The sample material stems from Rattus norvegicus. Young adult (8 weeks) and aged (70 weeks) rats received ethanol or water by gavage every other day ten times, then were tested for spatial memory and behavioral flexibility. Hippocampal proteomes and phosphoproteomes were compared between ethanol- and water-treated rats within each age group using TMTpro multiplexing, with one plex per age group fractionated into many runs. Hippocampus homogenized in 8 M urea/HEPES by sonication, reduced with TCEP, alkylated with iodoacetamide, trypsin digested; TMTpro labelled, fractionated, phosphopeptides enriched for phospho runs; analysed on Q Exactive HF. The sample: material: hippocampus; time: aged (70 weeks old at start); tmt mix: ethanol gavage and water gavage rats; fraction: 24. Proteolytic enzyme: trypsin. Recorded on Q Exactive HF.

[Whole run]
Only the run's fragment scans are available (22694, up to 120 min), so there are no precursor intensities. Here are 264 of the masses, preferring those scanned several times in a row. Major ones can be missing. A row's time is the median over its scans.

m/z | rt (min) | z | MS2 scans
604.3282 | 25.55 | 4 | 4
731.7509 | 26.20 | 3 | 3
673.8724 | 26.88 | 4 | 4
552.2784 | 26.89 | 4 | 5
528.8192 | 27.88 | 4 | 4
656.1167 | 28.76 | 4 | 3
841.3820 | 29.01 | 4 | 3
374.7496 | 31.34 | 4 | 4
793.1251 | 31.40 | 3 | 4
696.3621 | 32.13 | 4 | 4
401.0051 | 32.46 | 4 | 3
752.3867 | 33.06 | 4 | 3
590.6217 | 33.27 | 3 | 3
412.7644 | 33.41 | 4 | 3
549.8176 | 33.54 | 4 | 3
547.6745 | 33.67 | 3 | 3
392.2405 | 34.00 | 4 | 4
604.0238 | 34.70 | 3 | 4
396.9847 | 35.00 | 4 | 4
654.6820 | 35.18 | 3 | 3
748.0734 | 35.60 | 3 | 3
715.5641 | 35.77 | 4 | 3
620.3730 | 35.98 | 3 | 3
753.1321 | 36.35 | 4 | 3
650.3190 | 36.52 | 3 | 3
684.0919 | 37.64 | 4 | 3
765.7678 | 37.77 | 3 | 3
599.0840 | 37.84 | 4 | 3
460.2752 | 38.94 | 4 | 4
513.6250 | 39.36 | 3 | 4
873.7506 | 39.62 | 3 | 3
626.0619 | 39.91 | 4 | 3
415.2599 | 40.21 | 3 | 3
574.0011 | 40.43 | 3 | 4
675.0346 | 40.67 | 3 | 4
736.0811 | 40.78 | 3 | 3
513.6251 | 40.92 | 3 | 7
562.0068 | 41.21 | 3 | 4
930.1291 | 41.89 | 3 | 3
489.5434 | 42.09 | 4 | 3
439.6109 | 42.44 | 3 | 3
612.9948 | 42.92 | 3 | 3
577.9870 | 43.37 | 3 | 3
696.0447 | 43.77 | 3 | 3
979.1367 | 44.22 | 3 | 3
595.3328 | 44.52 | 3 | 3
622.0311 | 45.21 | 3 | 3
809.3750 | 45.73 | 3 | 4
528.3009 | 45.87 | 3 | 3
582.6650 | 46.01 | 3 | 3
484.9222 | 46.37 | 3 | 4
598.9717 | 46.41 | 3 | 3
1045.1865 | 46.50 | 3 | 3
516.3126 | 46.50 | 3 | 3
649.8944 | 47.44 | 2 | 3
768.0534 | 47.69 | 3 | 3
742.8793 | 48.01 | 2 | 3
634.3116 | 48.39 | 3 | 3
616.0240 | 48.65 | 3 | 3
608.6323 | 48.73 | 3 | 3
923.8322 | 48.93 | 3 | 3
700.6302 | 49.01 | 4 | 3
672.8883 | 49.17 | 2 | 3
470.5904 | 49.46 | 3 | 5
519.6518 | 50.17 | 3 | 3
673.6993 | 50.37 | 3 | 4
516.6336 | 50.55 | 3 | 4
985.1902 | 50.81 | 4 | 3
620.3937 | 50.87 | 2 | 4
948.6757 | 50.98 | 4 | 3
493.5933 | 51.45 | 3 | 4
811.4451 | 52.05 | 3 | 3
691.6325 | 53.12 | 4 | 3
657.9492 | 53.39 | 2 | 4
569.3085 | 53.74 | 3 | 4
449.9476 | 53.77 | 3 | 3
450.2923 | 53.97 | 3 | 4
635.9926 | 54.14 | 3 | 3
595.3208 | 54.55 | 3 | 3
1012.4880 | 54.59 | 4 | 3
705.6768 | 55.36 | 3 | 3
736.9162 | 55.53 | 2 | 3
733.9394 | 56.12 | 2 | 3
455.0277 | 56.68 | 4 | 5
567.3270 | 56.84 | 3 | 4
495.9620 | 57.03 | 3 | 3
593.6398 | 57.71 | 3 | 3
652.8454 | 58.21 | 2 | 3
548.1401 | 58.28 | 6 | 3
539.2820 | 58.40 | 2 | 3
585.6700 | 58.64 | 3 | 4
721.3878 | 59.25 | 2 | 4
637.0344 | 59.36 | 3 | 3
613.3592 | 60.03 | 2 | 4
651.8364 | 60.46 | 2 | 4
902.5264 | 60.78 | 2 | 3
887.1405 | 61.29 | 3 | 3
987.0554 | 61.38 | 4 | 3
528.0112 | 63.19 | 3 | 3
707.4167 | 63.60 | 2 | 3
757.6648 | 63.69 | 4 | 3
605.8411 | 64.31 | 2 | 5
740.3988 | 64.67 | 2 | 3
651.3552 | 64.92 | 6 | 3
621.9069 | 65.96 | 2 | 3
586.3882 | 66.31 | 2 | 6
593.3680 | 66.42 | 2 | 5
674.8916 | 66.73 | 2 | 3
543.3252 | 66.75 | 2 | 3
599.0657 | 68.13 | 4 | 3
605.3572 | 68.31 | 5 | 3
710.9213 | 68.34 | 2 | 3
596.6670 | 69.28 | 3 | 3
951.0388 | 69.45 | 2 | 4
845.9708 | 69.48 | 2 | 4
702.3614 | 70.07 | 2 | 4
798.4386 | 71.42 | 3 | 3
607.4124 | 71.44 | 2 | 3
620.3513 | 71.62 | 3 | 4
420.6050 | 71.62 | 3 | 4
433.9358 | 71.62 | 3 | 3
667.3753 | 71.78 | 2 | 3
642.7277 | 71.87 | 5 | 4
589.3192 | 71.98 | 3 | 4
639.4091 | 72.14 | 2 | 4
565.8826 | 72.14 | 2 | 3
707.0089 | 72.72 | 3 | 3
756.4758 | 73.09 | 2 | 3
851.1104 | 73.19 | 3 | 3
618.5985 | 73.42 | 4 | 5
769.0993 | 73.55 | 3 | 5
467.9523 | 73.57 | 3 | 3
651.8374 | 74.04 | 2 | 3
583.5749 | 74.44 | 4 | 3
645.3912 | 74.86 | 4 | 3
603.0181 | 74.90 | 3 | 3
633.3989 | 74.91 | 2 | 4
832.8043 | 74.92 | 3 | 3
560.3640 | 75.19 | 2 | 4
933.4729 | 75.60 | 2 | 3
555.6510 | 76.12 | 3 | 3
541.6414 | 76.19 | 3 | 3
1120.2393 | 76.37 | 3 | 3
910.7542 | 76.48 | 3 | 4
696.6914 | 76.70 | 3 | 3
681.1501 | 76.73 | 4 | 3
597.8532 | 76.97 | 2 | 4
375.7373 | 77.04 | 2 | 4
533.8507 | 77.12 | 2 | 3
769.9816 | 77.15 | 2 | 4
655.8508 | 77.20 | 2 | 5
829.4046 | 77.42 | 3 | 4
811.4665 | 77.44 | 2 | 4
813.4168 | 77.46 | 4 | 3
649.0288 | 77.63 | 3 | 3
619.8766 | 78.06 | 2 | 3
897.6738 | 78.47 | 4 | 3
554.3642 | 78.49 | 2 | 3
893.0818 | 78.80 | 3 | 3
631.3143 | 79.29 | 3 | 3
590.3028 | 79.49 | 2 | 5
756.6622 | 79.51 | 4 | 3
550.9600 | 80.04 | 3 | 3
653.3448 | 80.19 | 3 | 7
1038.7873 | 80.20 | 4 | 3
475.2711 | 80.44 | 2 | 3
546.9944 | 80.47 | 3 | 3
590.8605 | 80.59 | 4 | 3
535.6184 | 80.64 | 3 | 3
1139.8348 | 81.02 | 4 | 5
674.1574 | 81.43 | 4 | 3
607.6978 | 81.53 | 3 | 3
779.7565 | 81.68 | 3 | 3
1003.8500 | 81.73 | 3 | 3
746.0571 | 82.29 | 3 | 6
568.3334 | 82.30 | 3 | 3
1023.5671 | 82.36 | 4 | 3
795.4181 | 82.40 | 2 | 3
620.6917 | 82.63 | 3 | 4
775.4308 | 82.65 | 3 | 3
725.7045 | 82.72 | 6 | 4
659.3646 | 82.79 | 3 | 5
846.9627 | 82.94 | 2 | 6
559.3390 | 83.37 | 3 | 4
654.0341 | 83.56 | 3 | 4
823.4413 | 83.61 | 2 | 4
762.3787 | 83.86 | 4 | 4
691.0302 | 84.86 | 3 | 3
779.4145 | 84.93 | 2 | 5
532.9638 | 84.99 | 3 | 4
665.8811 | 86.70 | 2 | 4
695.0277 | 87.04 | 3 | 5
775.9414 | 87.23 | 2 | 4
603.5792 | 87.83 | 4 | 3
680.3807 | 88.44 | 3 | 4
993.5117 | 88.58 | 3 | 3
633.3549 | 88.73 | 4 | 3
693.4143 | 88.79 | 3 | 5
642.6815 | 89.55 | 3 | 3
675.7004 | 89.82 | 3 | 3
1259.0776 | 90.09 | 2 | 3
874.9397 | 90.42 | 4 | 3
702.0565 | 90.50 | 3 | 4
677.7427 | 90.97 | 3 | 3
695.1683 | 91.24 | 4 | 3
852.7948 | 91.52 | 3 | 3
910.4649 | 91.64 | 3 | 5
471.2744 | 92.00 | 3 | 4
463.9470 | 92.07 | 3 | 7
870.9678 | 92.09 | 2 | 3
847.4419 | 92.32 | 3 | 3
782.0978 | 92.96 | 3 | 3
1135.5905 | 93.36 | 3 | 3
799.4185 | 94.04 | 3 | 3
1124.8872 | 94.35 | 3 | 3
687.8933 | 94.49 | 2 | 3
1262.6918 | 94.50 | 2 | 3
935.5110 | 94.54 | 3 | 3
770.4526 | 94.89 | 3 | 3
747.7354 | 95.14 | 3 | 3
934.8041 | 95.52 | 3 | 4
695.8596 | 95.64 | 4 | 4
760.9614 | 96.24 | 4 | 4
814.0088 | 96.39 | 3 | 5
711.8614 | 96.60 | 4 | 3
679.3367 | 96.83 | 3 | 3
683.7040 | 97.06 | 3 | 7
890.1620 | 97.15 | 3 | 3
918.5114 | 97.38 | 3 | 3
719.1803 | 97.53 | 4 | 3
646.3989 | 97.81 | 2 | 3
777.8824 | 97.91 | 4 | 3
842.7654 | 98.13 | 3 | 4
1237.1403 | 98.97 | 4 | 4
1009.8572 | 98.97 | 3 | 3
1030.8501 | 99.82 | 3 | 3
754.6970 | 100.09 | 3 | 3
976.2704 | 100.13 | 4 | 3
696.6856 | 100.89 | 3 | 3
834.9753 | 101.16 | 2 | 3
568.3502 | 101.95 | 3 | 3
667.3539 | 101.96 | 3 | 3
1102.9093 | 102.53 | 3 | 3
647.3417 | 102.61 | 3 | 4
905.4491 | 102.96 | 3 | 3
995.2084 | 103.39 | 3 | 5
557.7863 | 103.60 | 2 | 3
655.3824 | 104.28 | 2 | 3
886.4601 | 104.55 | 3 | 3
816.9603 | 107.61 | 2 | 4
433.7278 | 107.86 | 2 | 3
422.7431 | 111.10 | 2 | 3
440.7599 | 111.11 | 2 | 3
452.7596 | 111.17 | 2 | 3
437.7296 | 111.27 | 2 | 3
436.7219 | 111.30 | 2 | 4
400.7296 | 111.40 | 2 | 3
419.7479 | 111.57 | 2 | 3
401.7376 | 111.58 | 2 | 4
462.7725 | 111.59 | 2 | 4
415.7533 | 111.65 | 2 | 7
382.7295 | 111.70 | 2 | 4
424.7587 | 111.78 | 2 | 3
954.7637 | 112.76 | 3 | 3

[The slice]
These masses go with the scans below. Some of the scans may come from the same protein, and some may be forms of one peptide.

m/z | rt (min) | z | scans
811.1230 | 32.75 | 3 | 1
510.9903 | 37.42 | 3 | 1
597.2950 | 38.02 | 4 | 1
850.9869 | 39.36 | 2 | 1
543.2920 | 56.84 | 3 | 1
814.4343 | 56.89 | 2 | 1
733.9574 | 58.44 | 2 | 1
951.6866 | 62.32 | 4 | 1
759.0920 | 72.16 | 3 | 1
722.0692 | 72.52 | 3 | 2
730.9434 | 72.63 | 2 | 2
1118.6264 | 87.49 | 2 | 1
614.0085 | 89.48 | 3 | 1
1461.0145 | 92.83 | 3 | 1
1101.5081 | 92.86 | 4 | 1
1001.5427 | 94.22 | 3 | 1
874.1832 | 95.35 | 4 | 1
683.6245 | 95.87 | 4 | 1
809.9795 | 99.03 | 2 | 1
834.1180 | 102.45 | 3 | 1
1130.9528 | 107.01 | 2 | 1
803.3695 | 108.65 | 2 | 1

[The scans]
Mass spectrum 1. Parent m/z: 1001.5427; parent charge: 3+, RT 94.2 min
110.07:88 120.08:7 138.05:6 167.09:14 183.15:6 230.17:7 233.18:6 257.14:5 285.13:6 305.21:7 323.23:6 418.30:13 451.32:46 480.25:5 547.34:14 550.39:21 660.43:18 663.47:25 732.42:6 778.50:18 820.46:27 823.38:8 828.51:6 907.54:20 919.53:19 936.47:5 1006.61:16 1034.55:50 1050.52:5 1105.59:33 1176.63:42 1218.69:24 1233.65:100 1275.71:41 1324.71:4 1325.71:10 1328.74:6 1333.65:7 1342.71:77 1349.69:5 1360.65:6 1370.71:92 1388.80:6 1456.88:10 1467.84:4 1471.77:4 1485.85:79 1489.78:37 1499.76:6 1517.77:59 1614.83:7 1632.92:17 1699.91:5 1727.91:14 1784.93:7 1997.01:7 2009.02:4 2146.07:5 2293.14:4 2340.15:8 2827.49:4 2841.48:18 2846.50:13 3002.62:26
Leading candidate: [+304.2071]-LELC[+57.0215]VDAAGHFPIGPDVEDLVK[+304.2071] - very high
Protein: Deubiquitinating protein VCPIP1 (Vcpip1, Q8CF97)
Fragment ions: immonium H = 110.07; immonium F = 120.08; internal-HF-CO = 257.14; internal-HF = 285.13; cleaved tag = 305.21; b1 = 418.30; y1 = 451.32; internal-PIGPD = 480.25; b2 = 547.34; y2 = 550.39; b3 = 660.43; y3 = 663.47; y4 = 778.50; b4 = 820.46; y5 = 907.54; b5 = 919.53; y6 = 1006.61; b6 = 1034.55; b7 = 1105.59; b8 = 1176.63; y8 = 1218.69; b9 = 1233.65; y9 = 1275.71; a10 = 1342.71; b10 = 1370.71; y10 = 1388.80; y11-H2O = 1467.84; y11 = 1485.85; a11 = 1489.78; b11-H2O = 1499.76; b11 = 1517.77; b12 = 1614.83; y12 = 1632.92; a13 = 1699.91; b13 = 1727.91; b14 = 1784.93; b16 = 1997.01; b19 = 2340.15; precursor = 3002.62

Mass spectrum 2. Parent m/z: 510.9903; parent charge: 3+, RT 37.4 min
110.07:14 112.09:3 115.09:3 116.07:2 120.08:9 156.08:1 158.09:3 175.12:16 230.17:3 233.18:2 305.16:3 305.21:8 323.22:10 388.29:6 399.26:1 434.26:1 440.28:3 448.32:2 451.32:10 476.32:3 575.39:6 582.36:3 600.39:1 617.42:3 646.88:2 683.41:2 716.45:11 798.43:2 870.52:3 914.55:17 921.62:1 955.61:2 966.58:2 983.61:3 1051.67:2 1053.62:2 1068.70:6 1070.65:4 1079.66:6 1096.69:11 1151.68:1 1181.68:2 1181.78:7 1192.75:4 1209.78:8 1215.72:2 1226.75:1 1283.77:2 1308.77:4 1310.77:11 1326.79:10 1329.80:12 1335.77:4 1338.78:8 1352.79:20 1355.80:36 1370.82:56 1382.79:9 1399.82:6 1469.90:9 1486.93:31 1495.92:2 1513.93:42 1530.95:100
Leading candidate: [+304.2071]-RRPTPALLFR - very high
Protein: Protein phosphatase 1 regulatory subunit 1B (Ppp1r1b, Q6J4I0)
Fragment ions: immonium R-NH3 = 112.09; immonium F = 120.08; y1-NH3 = 158.09; y1 = 175.12; y2-NH3 = 305.16; cleaved tag = 305.21; b4-H2O++ = 399.26; b2-NH3 = 600.39; b2 = 617.42; y6 = 716.45; y8 = 914.55; a6 = 955.61; b6-NH3 = 966.58; b6 = 983.61; y9-NH3 = 1053.62; a7 = 1068.70; y9 = 1070.65; b7-NH3 = 1079.66; b7 = 1096.69; a8 = 1181.78; b8-NH3 = 1192.75; b8 = 1209.78; precursor = 1530.95

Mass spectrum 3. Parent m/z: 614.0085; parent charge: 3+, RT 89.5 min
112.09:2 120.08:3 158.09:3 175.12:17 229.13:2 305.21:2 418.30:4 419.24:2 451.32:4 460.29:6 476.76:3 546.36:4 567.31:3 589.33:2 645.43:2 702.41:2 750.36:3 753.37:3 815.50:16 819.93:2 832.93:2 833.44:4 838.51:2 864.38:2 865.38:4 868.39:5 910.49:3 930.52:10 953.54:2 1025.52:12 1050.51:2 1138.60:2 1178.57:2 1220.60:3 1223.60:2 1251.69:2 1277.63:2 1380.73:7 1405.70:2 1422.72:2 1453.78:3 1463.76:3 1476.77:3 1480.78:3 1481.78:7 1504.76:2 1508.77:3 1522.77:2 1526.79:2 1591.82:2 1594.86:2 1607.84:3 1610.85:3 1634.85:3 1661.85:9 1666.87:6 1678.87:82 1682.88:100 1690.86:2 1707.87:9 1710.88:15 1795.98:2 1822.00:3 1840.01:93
Leading candidate: [+304.2071]-IQVQDDLLETLAR with a sodium ion in place of a proton (+21.982 Da) (unlocalised) - high
Protein: ADAM metallopeptidase domain 11 (Adam11, D4A6U1)
Fragment ions: immonium R-NH3 = 112.09; y1-NH3 = 158.09; y1 = 175.12; y2-NH3 = 229.13; cleaved tag = 305.21; b1 = 418.30; y4 = 460.29; b2 = 546.36; y5 = 589.33; b3 = 645.43; y6 = 702.41; y7 = 815.50; b5 = 910.49; y8 = 930.52; b6 = 1025.52; y9-NH3 = 1050.51; b7 = 1138.60; y10-NH3 = 1178.57; b8 = 1251.69; y11-NH3 = 1277.63; b9 = 1380.73; y12-NH3 = 1405.70; y12 = 1422.72; a10 = 1453.78; b10-H2O = 1463.76; b10 = 1481.78; b11 = 1594.86; precursor = 1840.01

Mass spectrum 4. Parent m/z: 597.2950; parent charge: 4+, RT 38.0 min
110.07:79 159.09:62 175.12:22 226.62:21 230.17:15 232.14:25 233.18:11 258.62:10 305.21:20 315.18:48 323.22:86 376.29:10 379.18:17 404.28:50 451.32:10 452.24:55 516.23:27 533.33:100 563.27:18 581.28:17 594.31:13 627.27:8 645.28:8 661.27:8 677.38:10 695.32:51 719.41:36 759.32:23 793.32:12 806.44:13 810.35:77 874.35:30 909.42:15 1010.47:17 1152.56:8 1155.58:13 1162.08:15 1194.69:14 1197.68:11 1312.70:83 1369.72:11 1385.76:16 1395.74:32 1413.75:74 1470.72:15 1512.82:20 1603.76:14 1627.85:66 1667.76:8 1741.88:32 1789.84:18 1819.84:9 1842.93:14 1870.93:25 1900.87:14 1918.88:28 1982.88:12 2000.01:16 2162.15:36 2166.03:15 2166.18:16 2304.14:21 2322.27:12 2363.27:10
Leading candidate: no peptide assigned

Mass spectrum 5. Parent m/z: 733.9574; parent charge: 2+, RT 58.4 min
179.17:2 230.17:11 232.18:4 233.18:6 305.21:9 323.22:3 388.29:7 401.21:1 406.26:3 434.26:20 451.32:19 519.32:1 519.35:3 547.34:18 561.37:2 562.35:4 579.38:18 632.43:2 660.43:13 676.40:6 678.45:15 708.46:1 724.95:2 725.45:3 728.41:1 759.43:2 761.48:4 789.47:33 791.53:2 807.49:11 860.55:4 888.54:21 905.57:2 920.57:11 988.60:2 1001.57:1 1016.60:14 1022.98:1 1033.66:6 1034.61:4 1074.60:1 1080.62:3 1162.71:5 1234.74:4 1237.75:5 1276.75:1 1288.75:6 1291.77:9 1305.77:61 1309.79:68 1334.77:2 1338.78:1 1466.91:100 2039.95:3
Leading candidate: [+304.2071]-EIIEVQK[+304.2071] - very high
Protein: DCC-interacting protein 13-beta (Appl2, B4F779)
Fragment ions: cleaved tag = 305.21; a1 = 406.26; b1 = 434.26; y1 = 451.32; a2 = 519.35; b2 = 547.34; y2-H2O = 561.37; y2-NH3 = 562.35; y2 = 579.38; a3 = 632.43; b3 = 660.43; y3 = 678.45; precursor-H2O++ = 724.95; precursor-NH3++ = 725.45; b4 = 789.47; y4 = 807.49; a5 = 860.55; b5 = 888.54; y5 = 920.57; a6 = 988.60; b6 = 1016.60; y6 = 1033.66; precursor = 1466.91

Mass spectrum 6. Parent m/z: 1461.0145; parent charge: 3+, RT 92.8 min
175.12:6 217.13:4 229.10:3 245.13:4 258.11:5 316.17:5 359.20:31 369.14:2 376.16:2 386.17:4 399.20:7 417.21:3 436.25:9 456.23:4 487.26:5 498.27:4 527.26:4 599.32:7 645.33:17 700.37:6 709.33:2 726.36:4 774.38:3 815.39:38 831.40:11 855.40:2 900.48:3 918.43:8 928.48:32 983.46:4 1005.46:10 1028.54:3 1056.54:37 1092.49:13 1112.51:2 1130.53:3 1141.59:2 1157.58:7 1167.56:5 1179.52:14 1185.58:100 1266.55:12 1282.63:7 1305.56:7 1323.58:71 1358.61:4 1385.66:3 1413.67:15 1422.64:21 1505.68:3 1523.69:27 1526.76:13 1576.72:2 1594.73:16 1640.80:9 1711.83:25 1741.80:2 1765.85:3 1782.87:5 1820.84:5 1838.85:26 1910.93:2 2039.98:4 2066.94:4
Leading candidate: [+304.2071]-MYTDIQEPMLNAAQEQFGGNPFATVGSSSSSGEGTQPSR - very high
Protein: Ubiquilin 2 (Ubqln2, D4AA63)
Fragment ions: y1 = 175.12; internal-PF-CO = 217.13; internal-PM = 229.10; internal-PF = 245.13; internal-QE = 258.11; internal-PFA = 316.17; y3 = 359.20; internal-FGGN = 376.16; internal-QEQ = 386.17; internal-PFAT = 417.21; b1 = 436.25; internal-PMLN = 456.23; y4 = 487.26; internal-PMLNA = 527.26; b2 = 599.32; y6 = 645.33; b3 = 700.37; y7 = 774.38; b4 = 815.39; y8 = 831.40; a5 = 900.48; y9 = 918.43; b5 = 928.48; y10 = 1005.46; a6 = 1028.54; b6 = 1056.54; y11 = 1092.49; a7 = 1157.58; b7-H2O = 1167.56; y12 = 1179.52; b7 = 1185.58; y13 = 1266.55; b8 = 1282.63; y14-H2O = 1305.56; y14 = 1323.58; b9 = 1413.67; y15 = 1422.64; y16-H2O = 1505.68; y16 = 1523.69; b10 = 1526.76; y17-H2O = 1576.72; y17 = 1594.73; b11 = 1640.80; b12 = 1711.83; y18 = 1741.80; b13-NH3 = 1765.85; b13 = 1782.87; y19-H2O = 1820.84; y19 = 1838.85; b14 = 1910.93; b15 = 2039.98; y22 = 2066.94

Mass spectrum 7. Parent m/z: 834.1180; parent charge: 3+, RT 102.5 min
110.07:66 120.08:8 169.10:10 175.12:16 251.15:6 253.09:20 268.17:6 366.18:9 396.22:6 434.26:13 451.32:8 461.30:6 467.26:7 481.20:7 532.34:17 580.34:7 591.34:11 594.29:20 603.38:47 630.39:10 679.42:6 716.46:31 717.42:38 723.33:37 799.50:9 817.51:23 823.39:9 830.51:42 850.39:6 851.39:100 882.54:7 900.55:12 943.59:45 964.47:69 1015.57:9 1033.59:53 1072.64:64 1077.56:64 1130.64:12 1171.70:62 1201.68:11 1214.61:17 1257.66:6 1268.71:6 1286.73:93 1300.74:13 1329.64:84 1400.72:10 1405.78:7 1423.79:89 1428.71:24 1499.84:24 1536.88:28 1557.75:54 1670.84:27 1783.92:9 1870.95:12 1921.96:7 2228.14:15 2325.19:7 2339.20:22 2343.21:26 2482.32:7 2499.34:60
Leading candidate: [+304.2071]-EC[+57.0215]EQILHDVELLSSLALAR - very high
Protein: Alpha-mannosidase 2C1 (Man2c1, P21139)
Fragment ions: immonium H = 110.07; y1 = 175.12; internal-LH = 251.15; internal-HD = 253.09; internal-LHD = 366.18; b1 = 434.26; internal-HDVE = 481.20; b2 = 594.29; y6 = 630.39; y7 = 717.42; b3 = 723.33; a4 = 823.39; y8 = 830.51; b4 = 851.39; y9 = 943.59; b5 = 964.47; y10 = 1072.64; b6 = 1077.56; y11 = 1171.70; b7 = 1214.61; y12-H2O = 1268.71; y12 = 1286.73; b8 = 1329.64; a9 = 1400.72; y13-H2O = 1405.78; y13 = 1423.79; b9 = 1428.71; y14 = 1536.88; b10 = 1557.75; b11 = 1670.84; b12 = 1783.92; b13 = 1870.95

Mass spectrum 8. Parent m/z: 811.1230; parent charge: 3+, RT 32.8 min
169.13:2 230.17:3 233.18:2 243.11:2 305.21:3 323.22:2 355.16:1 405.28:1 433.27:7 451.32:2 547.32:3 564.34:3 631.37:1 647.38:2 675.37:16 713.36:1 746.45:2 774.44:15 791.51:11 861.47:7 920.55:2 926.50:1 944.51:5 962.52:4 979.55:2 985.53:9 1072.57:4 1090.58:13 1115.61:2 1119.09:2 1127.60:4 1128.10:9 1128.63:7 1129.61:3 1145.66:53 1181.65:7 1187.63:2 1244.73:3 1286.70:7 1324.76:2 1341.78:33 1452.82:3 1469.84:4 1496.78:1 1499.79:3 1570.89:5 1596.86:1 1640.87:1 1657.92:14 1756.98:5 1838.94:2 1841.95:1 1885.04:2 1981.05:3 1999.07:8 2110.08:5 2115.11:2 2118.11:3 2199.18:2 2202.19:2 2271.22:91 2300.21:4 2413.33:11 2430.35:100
Leading candidate: [+304.2071]-QNQVSTQPVPQEPSRK[+304.2071] - very high
Protein: Catenin delta 2 (Ctnnd2, F1M787)
Fragment ions: internal-NQ = 243.11; cleaved tag = 305.21; internal-PQE = 355.16; a1 = 405.28; b1 = 433.27; y1 = 451.32; b2 = 547.32; a3 = 647.38; b3 = 675.37; a4 = 746.45; b4 = 774.44; y4 = 791.51; b5 = 861.47; y5 = 920.55; b6-H2O = 944.51; b6 = 962.52; b7-H2O = 1072.57; b7 = 1090.58; y7-NH3 = 1128.63; y7 = 1145.66; b8 = 1187.63; y8 = 1244.73; b9 = 1286.70; y9-NH3 = 1324.76; y9 = 1341.78; y10-NH3 = 1452.82; y10 = 1469.84; y11 = 1570.89; b12 = 1640.87; y12 = 1657.92; y13 = 1756.98; y14 = 1885.04; b15 = 1981.05; y15 = 1999.07

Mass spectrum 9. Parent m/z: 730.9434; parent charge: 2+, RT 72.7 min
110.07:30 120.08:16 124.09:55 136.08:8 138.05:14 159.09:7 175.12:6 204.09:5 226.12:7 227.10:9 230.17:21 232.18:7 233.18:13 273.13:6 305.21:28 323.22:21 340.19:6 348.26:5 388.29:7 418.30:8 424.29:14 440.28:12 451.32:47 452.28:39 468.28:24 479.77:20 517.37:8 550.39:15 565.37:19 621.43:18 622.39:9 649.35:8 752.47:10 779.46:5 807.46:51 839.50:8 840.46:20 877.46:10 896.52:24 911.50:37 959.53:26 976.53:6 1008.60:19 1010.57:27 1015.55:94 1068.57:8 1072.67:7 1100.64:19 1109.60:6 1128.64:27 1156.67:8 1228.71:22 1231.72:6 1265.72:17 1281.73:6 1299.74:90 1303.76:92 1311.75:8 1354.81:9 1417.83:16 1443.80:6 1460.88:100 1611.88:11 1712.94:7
Leading candidate: [+304.2071]-FLGSMAVK[+304.2071] - very high
Protein: DCC-interacting protein 13-beta (Appl2, B4F779)
Fragment ions: immonium F = 120.08; cleaved tag = 305.21; a1 = 424.29; y1 = 451.32; b1 = 452.28; y2 = 550.39; b2 = 565.37; y3 = 621.43; b3 = 622.39; y4 = 752.47; y5 = 839.50; b5 = 840.46; y6 = 896.52; b6 = 911.50; b7 = 1010.57; precursor = 1460.88

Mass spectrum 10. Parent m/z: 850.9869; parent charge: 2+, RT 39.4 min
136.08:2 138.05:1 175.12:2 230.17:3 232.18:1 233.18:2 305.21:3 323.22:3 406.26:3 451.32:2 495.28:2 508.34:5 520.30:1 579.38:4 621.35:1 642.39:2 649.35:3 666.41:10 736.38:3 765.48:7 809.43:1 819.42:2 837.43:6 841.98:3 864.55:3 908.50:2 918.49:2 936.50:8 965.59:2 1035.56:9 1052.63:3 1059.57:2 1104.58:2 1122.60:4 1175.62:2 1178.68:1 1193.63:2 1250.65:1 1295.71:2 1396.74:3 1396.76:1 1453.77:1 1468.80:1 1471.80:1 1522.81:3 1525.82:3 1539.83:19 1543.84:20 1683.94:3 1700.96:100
Leading candidate: [+304.2071]-TNESTVVSAGK[+304.2071] - very high
Protein: EH domain binding protein 1 (Ehbp1, F1LVX2)
Fragment ions: cleaved tag = 305.21; b1 = 406.26; y1 = 451.32; y2 = 508.34; b2 = 520.30; y3 = 579.38; a3 = 621.35; b3 = 649.35; y4 = 666.41; b4 = 736.38; y5 = 765.48; a5 = 809.43; b5-H2O = 819.42; b5 = 837.43; precursor-H2O++ = 841.98; y6 = 864.55; a6 = 908.50; b6-H2O = 918.49; b6 = 936.50; y7 = 965.59; b7 = 1035.56; y8 = 1052.63; b8-H2O = 1104.58; b8 = 1122.60; b9-H2O = 1175.62; b9 = 1193.63; b10 = 1250.65; y10 = 1295.71; precursor = 1700.96

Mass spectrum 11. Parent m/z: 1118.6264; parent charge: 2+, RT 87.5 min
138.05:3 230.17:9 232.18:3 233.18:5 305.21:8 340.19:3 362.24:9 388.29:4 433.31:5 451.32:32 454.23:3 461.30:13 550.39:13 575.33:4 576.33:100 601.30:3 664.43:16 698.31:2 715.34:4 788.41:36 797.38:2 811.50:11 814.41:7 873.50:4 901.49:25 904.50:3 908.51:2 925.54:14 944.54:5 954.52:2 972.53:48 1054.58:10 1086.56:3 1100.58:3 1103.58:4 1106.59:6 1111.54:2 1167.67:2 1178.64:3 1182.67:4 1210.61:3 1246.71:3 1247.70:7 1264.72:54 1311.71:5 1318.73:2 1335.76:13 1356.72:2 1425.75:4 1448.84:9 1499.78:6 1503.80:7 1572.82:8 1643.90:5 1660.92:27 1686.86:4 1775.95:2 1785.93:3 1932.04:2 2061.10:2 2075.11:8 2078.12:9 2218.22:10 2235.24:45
Leading candidate: [+304.2071]-GVDPDLAPLENFNVK[+304.2071] - very high
Protein: Dishevelled associated activator of morphogenesis 2 (Daam2, A0A0G2K988)
Fragment ions: cleaved tag = 305.21; internal-PLE = 340.19; b1 = 362.24; a2 = 433.31; y1 = 451.32; internal-PLEN = 454.23; b2 = 461.30; y2 = 550.39; y7-H2O++ = 575.33; b3 = 576.33; internal-PLENF = 601.30; y3 = 664.43; internal-PLENFN = 715.34; b5 = 788.41; y4 = 811.50; a6 = 873.50; b6 = 901.49; y5-NH3 = 908.51; y5 = 925.54; a7 = 944.54; b7-H2O = 954.52; b7 = 972.53; y6 = 1054.58; y7 = 1167.67; b9 = 1182.67; y8-H2O = 1246.71; y8-NH3 = 1247.70; y8 = 1264.72; b10 = 1311.71; y9-NH3 = 1318.73; y9 = 1335.76; b11 = 1425.75; y10 = 1448.84; b12 = 1572.82; y12-NH3 = 1643.90; y12 = 1660.92; b13 = 1686.86; y13 = 1775.95; b14 = 1785.93

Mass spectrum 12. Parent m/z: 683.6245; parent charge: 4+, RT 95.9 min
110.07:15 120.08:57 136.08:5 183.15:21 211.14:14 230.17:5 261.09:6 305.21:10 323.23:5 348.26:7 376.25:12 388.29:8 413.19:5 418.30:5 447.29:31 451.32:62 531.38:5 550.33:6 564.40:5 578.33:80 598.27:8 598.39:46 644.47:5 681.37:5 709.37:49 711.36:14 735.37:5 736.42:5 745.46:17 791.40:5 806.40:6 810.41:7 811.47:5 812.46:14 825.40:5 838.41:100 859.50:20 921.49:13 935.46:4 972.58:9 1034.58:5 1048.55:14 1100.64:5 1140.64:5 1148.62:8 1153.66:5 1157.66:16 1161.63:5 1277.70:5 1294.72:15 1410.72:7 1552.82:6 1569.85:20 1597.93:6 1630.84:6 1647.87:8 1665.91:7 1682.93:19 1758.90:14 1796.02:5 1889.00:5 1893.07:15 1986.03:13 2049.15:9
Leading candidate: [+304.2071]-AAMMEPLIGFAHGQINFFK[+304.2071] at M+1 - very high
Protein: DCC-interacting protein 13-beta (Appl2, B4F779)
Fragment ions: immonium H = 110.07; immonium F = 120.08; internal-PL-CO = 183.15; internal-PL = 211.14; internal-ME = 261.09; cleaved tag = 305.21; a1 = 348.26; b1 = 376.25; internal-GFAH = 413.19; b2 = 447.29; y1 = 451.32; a3 = 550.33; b3 = 578.33; y2 = 598.39; a4 = 681.37; b4 = 709.37; y3 = 745.46; a5 = 810.41; b5 = 838.41; y4 = 859.50; b6 = 935.46; y5 = 972.58; b7 = 1048.55; y6 = 1100.64; y7-NH3 = 1140.64; y7 = 1157.66; b8 = 1161.63; y8-NH3 = 1277.70; y8 = 1294.72; y11-NH3 = 1552.82; y11 = 1569.85; b13 = 1630.84; y12-NH3 = 1665.91; y12 = 1682.93; b14 = 1758.90; y13 = 1796.02; y14 = 1893.07; b16 = 1986.03

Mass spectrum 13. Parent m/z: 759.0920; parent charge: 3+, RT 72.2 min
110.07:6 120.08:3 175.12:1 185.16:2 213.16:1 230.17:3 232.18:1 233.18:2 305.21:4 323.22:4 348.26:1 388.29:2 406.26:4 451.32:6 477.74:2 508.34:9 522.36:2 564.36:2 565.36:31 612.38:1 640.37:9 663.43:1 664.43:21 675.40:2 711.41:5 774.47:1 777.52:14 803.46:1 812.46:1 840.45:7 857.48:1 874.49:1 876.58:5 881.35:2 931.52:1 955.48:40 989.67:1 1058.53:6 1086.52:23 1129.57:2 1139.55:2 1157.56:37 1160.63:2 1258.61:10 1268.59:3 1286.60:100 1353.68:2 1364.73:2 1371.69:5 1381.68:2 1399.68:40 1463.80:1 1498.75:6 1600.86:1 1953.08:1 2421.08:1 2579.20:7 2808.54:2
Leading candidate: [+304.2071]-TPHAEDMAELVIVGGK[+304.2071] - very high
Protein: Cadherin-13 (Cdh13, F1M7X3)
Fragment ions: immonium H = 110.07; internal-LV-CO = 185.16; internal-LV = 213.16; cleaved tag = 305.21; b1 = 406.26; y1 = 451.32; y2 = 508.34; y3 = 565.36; a3 = 612.38; b3 = 640.37; y4 = 664.43; b4 = 711.41; y5 = 777.52; a5 = 812.46; b5 = 840.45; y6 = 876.58; b6 = 955.48; y7 = 989.67; a7 = 1058.53; b7 = 1086.52; a8 = 1129.57; b8-H2O = 1139.55; b8 = 1157.56; a9 = 1258.61; b9-H2O = 1268.59; b9 = 1286.60; a10 = 1371.69; b10-H2O = 1381.68; b10 = 1399.68; b11 = 1498.75

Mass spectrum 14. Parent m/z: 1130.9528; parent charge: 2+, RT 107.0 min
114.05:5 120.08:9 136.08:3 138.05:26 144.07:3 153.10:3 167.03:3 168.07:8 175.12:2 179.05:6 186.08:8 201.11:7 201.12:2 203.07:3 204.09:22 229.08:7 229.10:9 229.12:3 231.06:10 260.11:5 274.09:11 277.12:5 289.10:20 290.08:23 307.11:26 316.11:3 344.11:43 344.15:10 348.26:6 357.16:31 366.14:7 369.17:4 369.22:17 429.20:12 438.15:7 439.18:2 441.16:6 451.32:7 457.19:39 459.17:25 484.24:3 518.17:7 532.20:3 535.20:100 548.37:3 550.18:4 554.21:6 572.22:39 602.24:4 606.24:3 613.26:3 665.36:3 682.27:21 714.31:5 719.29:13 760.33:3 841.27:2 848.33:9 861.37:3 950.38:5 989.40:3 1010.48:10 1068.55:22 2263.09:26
Leading candidate: no peptide assigned

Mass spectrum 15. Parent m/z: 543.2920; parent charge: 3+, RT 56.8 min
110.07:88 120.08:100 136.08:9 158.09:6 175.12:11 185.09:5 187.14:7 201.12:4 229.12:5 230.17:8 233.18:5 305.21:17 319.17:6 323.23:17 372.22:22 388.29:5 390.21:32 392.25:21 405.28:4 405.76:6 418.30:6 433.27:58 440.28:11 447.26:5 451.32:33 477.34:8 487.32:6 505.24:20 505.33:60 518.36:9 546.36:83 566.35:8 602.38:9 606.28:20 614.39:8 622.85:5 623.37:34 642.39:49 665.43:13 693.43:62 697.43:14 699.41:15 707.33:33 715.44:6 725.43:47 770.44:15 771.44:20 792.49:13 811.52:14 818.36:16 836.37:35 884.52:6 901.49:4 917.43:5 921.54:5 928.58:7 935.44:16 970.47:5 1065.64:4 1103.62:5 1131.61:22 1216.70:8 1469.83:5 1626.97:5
Leading candidate: [+304.2071]-QLFVETTDASGR - very high
Protein: Cadherin-13 (Cdh13, F1M7X3)
Fragment ions: immonium F = 120.08; y1-NH3 = 158.09; y1 = 175.12; internal-VE-CO = 201.12; internal-VE = 229.12; cleaved tag = 305.21; y3 = 319.17; y4 = 390.21; a1 = 405.28; b1 = 433.27; y5 = 505.24; a2 = 518.36; b2 = 546.36; y6 = 606.28; a3 = 665.43; b3 = 693.43; y7 = 707.33; b4 = 792.49; y8-H2O = 818.36; y8 = 836.37; y9-H2O = 917.43; b5 = 921.54; y9 = 935.44

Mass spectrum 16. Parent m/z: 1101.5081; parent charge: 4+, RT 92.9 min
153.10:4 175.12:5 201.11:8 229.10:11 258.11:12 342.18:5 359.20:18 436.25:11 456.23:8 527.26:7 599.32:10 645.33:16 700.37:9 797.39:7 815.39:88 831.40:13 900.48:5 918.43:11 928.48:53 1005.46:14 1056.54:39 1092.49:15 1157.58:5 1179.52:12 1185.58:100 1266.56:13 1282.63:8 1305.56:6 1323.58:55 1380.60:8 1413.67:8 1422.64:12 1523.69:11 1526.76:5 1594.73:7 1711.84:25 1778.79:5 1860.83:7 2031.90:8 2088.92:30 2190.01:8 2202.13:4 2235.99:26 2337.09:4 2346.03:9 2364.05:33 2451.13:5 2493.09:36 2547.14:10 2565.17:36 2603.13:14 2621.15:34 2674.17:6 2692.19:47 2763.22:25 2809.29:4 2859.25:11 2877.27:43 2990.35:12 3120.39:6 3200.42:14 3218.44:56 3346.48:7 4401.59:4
Leading candidate: unidentified

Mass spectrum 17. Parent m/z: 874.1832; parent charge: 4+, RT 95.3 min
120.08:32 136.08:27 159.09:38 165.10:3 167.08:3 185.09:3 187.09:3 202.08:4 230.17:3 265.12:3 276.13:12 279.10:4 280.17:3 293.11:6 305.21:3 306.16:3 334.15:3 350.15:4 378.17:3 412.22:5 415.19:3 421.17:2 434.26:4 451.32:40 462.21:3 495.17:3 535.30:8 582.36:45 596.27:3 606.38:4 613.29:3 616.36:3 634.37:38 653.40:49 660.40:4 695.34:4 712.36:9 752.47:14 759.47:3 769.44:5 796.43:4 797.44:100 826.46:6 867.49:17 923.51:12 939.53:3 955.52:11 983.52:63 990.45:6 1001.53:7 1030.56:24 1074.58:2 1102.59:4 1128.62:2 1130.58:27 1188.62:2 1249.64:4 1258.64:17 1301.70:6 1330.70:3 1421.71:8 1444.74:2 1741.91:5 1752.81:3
Leading candidate: [+304.2071]-ETVYWFQYESDPSLNSNVYDVAMK[+304.2071] - very high
Protein: Deubiquitinating protein VCPIP1 (Vcpip1, Q8CF97)
Fragment ions: immonium F = 120.08; immonium Y = 136.08; immonium W = 159.09; internal-PS-H2O = 167.08; internal-PS = 185.09; internal-NS = 202.08; internal-YE-CO = 265.12; internal-FQ = 276.13; internal-YD = 279.10; internal-YE = 293.11; cleaved tag = 305.21; internal-WF-CO = 306.16; internal-WF = 334.15; internal-YW = 350.15; internal-VYD = 378.17; internal-PSLN = 412.22; internal-NSNV = 415.19; internal-QYE = 421.17; b1 = 434.26; y1 = 451.32; internal-WFQ = 462.21; internal-YESD = 495.17; b2 = 535.30; y2 = 582.36; a3 = 606.38; internal-PSLNSN = 613.29; b3-H2O = 616.36; b3 = 634.37; y3 = 653.40; y4 = 752.47; a4 = 769.44; b4 = 797.44; y5 = 867.49; a5 = 955.52; b5 = 983.52; y6 = 1030.56; a6 = 1102.59; b6 = 1130.58; b7 = 1258.64; y9 = 1330.70; b8 = 1421.71; y10 = 1444.74; y13 = 1741.91; b11 = 1752.81

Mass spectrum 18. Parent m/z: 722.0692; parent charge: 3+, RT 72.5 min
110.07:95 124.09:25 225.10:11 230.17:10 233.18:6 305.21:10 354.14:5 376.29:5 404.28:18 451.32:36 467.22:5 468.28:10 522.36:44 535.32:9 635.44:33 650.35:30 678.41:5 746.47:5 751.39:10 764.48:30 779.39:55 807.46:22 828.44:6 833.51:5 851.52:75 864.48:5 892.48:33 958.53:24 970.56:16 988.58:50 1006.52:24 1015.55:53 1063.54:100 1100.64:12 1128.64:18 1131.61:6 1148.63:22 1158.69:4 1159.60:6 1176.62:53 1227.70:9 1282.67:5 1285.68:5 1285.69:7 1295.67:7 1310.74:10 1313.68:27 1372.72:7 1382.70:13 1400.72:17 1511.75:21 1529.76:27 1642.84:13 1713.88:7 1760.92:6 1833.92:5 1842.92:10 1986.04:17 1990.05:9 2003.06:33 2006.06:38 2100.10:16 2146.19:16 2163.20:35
Leading candidate: [+304.2071]-VMDELNGLHSELAK[+304.2071] - very high
Protein: DCC-interacting protein 13-beta (Appl2, B4F779)
Fragment ions: immonium H = 110.07; internal-HS = 225.10; cleaved tag = 305.21; internal-HSE = 354.14; a1 = 376.29; b1 = 404.28; y1 = 451.32; internal-LHSE = 467.22; y2 = 522.36; b2 = 535.32; y3 = 635.44; b3 = 650.35; y4-H2O = 746.47; y4 = 764.48; b4 = 779.39; y5-H2O = 833.51; y5 = 851.52; a5 = 864.48; b5 = 892.48; y6-H2O = 970.56; y6 = 988.58; b6 = 1006.52; b7 = 1063.54; a8 = 1148.63; y8 = 1158.69; b8-NH3 = 1159.60; b8 = 1176.62; a9 = 1285.69; b9-H2O = 1295.67; b9 = 1313.68; a10 = 1372.72; b10-H2O = 1382.70; b10 = 1400.72; b11-H2O = 1511.75; b11 = 1529.76; b12 = 1642.84; b13 = 1713.88; y13 = 1760.92

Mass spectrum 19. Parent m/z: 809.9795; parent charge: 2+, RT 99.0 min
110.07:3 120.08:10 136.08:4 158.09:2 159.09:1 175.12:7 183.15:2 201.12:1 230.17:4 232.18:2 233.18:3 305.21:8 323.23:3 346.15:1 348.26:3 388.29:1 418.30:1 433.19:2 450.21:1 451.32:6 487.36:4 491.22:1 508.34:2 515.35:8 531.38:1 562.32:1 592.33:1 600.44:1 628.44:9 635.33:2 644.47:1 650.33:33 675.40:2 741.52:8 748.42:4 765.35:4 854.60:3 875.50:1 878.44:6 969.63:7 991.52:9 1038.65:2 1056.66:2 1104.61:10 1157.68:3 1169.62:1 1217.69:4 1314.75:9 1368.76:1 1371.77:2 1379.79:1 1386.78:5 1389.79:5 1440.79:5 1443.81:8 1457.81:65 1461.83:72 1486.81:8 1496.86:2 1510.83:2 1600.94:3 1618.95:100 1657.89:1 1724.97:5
Leading candidate: [+304.2071]-PIILLDSLSGMR - very high
Protein: Deubiquitinating protein VCPIP1 (Vcpip1, Q8CF97)
Fragment ions: y1-NH3 = 158.09; y1 = 175.12; cleaved tag = 305.21; y3-NH3 = 346.15; y4-NH3 = 433.19; y4 = 450.21; a2 = 487.36; b2 = 515.35; a3 = 600.44; b3 = 628.44; y6 = 650.33; b4 = 741.52; y7 = 765.35; b5 = 854.60; y8 = 878.44; b6 = 969.63; y9 = 991.52; b7-H2O = 1038.65; b7 = 1056.66; y10 = 1104.61; y11 = 1217.69; precursor = 1618.95

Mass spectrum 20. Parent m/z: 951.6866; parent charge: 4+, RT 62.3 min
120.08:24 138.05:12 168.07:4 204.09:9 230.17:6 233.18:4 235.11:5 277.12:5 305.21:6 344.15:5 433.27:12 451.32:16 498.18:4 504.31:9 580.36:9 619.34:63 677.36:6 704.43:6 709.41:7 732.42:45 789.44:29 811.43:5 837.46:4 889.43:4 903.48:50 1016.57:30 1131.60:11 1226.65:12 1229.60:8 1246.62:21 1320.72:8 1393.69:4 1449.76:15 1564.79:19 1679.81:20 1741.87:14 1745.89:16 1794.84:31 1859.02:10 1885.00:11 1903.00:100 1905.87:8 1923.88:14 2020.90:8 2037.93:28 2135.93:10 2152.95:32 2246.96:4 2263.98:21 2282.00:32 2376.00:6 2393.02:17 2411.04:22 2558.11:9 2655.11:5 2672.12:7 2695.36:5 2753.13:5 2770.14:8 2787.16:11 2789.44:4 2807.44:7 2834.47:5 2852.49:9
Leading candidate: [+304.2071]-QADIGNLDDFEEDNEDDDENRVNQEEK[+304.2071] - very high
Protein: EH domain binding protein 1 (Ehbp1, F1LVX2)
Fragment ions: immonium F = 120.08; internal-FE = 277.12; cleaved tag = 305.21; internal-LDD = 344.15; b1 = 433.27; y1 = 451.32; b2 = 504.31; y2 = 580.36; b3 = 619.34; a4 = 704.43; y3 = 709.41; b4 = 732.42; b5 = 789.44; y4 = 837.46; b6 = 903.48; b7 = 1016.57; b8 = 1131.60; b9-NH3 = 1229.60; b9 = 1246.62; y8 = 1320.72; b10 = 1393.69; y9 = 1449.76; y10 = 1564.79; y11 = 1679.81; y12 = 1794.84; y13-H2O = 1905.87; y13 = 1923.88; y14-NH3 = 2020.90; y14 = 2037.93; y15-NH3 = 2135.93; y15 = 2152.95; y16-H2O = 2263.98; y16 = 2282.00; y17-H2O = 2393.02; y17 = 2411.04; y18 = 2558.11; y19-H2O = 2655.11; y20-H2O = 2770.14

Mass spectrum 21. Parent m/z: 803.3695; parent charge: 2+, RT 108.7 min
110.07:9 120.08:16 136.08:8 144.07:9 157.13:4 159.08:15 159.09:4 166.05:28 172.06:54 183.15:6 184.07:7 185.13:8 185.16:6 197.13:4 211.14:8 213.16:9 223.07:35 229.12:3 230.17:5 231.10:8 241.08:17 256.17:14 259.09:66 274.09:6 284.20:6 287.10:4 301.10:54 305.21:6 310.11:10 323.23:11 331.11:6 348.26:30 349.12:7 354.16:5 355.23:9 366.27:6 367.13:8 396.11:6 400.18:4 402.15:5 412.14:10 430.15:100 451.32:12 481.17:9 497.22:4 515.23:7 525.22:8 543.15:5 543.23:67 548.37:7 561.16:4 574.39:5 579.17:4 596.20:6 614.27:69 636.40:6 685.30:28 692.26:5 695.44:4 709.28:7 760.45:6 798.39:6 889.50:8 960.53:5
Leading candidate: unidentified

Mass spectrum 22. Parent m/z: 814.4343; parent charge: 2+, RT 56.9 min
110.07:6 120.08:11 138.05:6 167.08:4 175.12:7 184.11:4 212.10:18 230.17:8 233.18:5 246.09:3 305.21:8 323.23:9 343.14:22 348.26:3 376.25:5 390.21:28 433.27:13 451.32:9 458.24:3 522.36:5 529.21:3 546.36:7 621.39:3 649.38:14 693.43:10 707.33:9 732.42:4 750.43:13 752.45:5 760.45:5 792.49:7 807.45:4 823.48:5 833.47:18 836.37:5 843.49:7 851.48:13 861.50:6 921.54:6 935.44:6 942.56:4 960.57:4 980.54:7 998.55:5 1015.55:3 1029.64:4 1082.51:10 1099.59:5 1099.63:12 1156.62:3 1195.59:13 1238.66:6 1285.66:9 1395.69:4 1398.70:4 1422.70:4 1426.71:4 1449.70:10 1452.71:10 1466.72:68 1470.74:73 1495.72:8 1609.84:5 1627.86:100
The same neutral mass as scan 15, at another charge and at about the same time. The peaks in common include that scan's b3, b4, b5, y1, y4, y7, y8 and y9.
Leading candidate: [+304.2071]-QLFVETTDASGR - very high
Protein: Cadherin-13 (Cdh13, F1M7X3)
Fragment ions: immonium F = 120.08; y1 = 175.12; cleaved tag = 305.21; y4 = 390.21; b1 = 433.27; b2 = 546.36; b3 = 693.43; y7 = 707.33; b4 = 792.49; y8 = 836.37; b5 = 921.54; y9 = 935.44; y10 = 1082.51; y11 = 1195.59; b8 = 1238.66; precursor = 1627.86

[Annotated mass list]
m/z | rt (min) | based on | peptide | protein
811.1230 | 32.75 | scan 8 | [+304.2071]-QNQVSTQPVPQEPSRK[+304.2071] | Ctnnd2
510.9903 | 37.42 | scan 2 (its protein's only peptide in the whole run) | [+304.2071]-RRPTPALLFR | Ppp1r1b (rests on one peptide)
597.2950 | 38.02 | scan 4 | unknown | -
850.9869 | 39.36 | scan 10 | [+304.2071]-TNESTVVSAGK[+304.2071] | Ehbp1
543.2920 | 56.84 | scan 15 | [+304.2071]-QLFVETTDASGR | Cdh13
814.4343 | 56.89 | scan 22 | [+304.2071]-QLFVETTDASGR | Cdh13
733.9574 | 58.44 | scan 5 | [+304.2071]-EIIEVQK[+304.2071] | Appl2
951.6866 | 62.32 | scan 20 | [+304.2071]-QADIGNLDDFEEDNEDDDENRVNQEEK[+304.2071] | Ehbp1
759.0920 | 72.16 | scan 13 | [+304.2071]-TPHAEDMAELVIVGGK[+304.2071] | Cdh13
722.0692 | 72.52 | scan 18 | [+304.2071]-VMDELNGLHSELAK[+304.2071] | Appl2
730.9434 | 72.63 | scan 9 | [+304.2071]-FLGSMAVK[+304.2071] | Appl2
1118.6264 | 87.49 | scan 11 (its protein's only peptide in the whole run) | [+304.2071]-GVDPDLAPLENFNVK[+304.2071] | Daam2 (rests on one peptide)
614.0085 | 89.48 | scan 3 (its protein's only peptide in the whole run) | [+304.2071]-IQVQDDLLETLAR + a sodium ion in place of a proton (+21.982 Da) (site open) | Adam11 (rests on one peptide)
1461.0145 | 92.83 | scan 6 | [+304.2071]-MYTDIQEPMLNAAQEQFGGNPFATVGSSSSSGEGTQPSR | Ubqln2
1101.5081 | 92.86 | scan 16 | unknown | -
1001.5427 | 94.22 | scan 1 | [+304.2071]-LELC[+57.0215]VDAAGHFPIGPDVEDLVK[+304.2071] | Vcpip1
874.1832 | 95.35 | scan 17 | [+304.2071]-ETVYWFQYESDPSLNSNVYDVAMK[+304.2071] | Vcpip1
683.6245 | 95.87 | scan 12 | [+304.2071]-AAMMEPLIGFAHGQINFFK[+304.2071] at M+1 | Appl2
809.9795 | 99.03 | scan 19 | [+304.2071]-PIILLDSLSGMR | Vcpip1
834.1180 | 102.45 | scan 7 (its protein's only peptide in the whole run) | [+304.2071]-EC[+57.0215]EQILHDVELLSSLALAR | Man2c1 (rests on one peptide)
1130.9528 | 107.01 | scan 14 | unknown | -
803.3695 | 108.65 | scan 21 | unknown | -

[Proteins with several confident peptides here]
- Scans 1, 17 and 19: 3 peptides of Deubiquitinating protein VCPIP1 (Vcpip1, Q8CF97). These scans cover residues 301-312, 604-627 and 958-979 of its 1221 residues.
- Scans 5, 9, 12 and 18: 4 peptides of DCC-interacting protein 13-beta (Appl2, B4F779). These scans cover residues 92-105, 194-212, 496-503 and 612-618 of its 662 residues.
- Scans 10 and 20: 2 peptides of EH domain binding protein 1 (Ehbp1, F1LVX2). These scans cover residues 180-206 and 418-428 of its 1227 residues.
- Scans 13, 15 and 22: 2 peptides of Cadherin-13 (Cdh13, F1M7X3). These scans cover residues 130-145 and 242-253 of its 744 residues.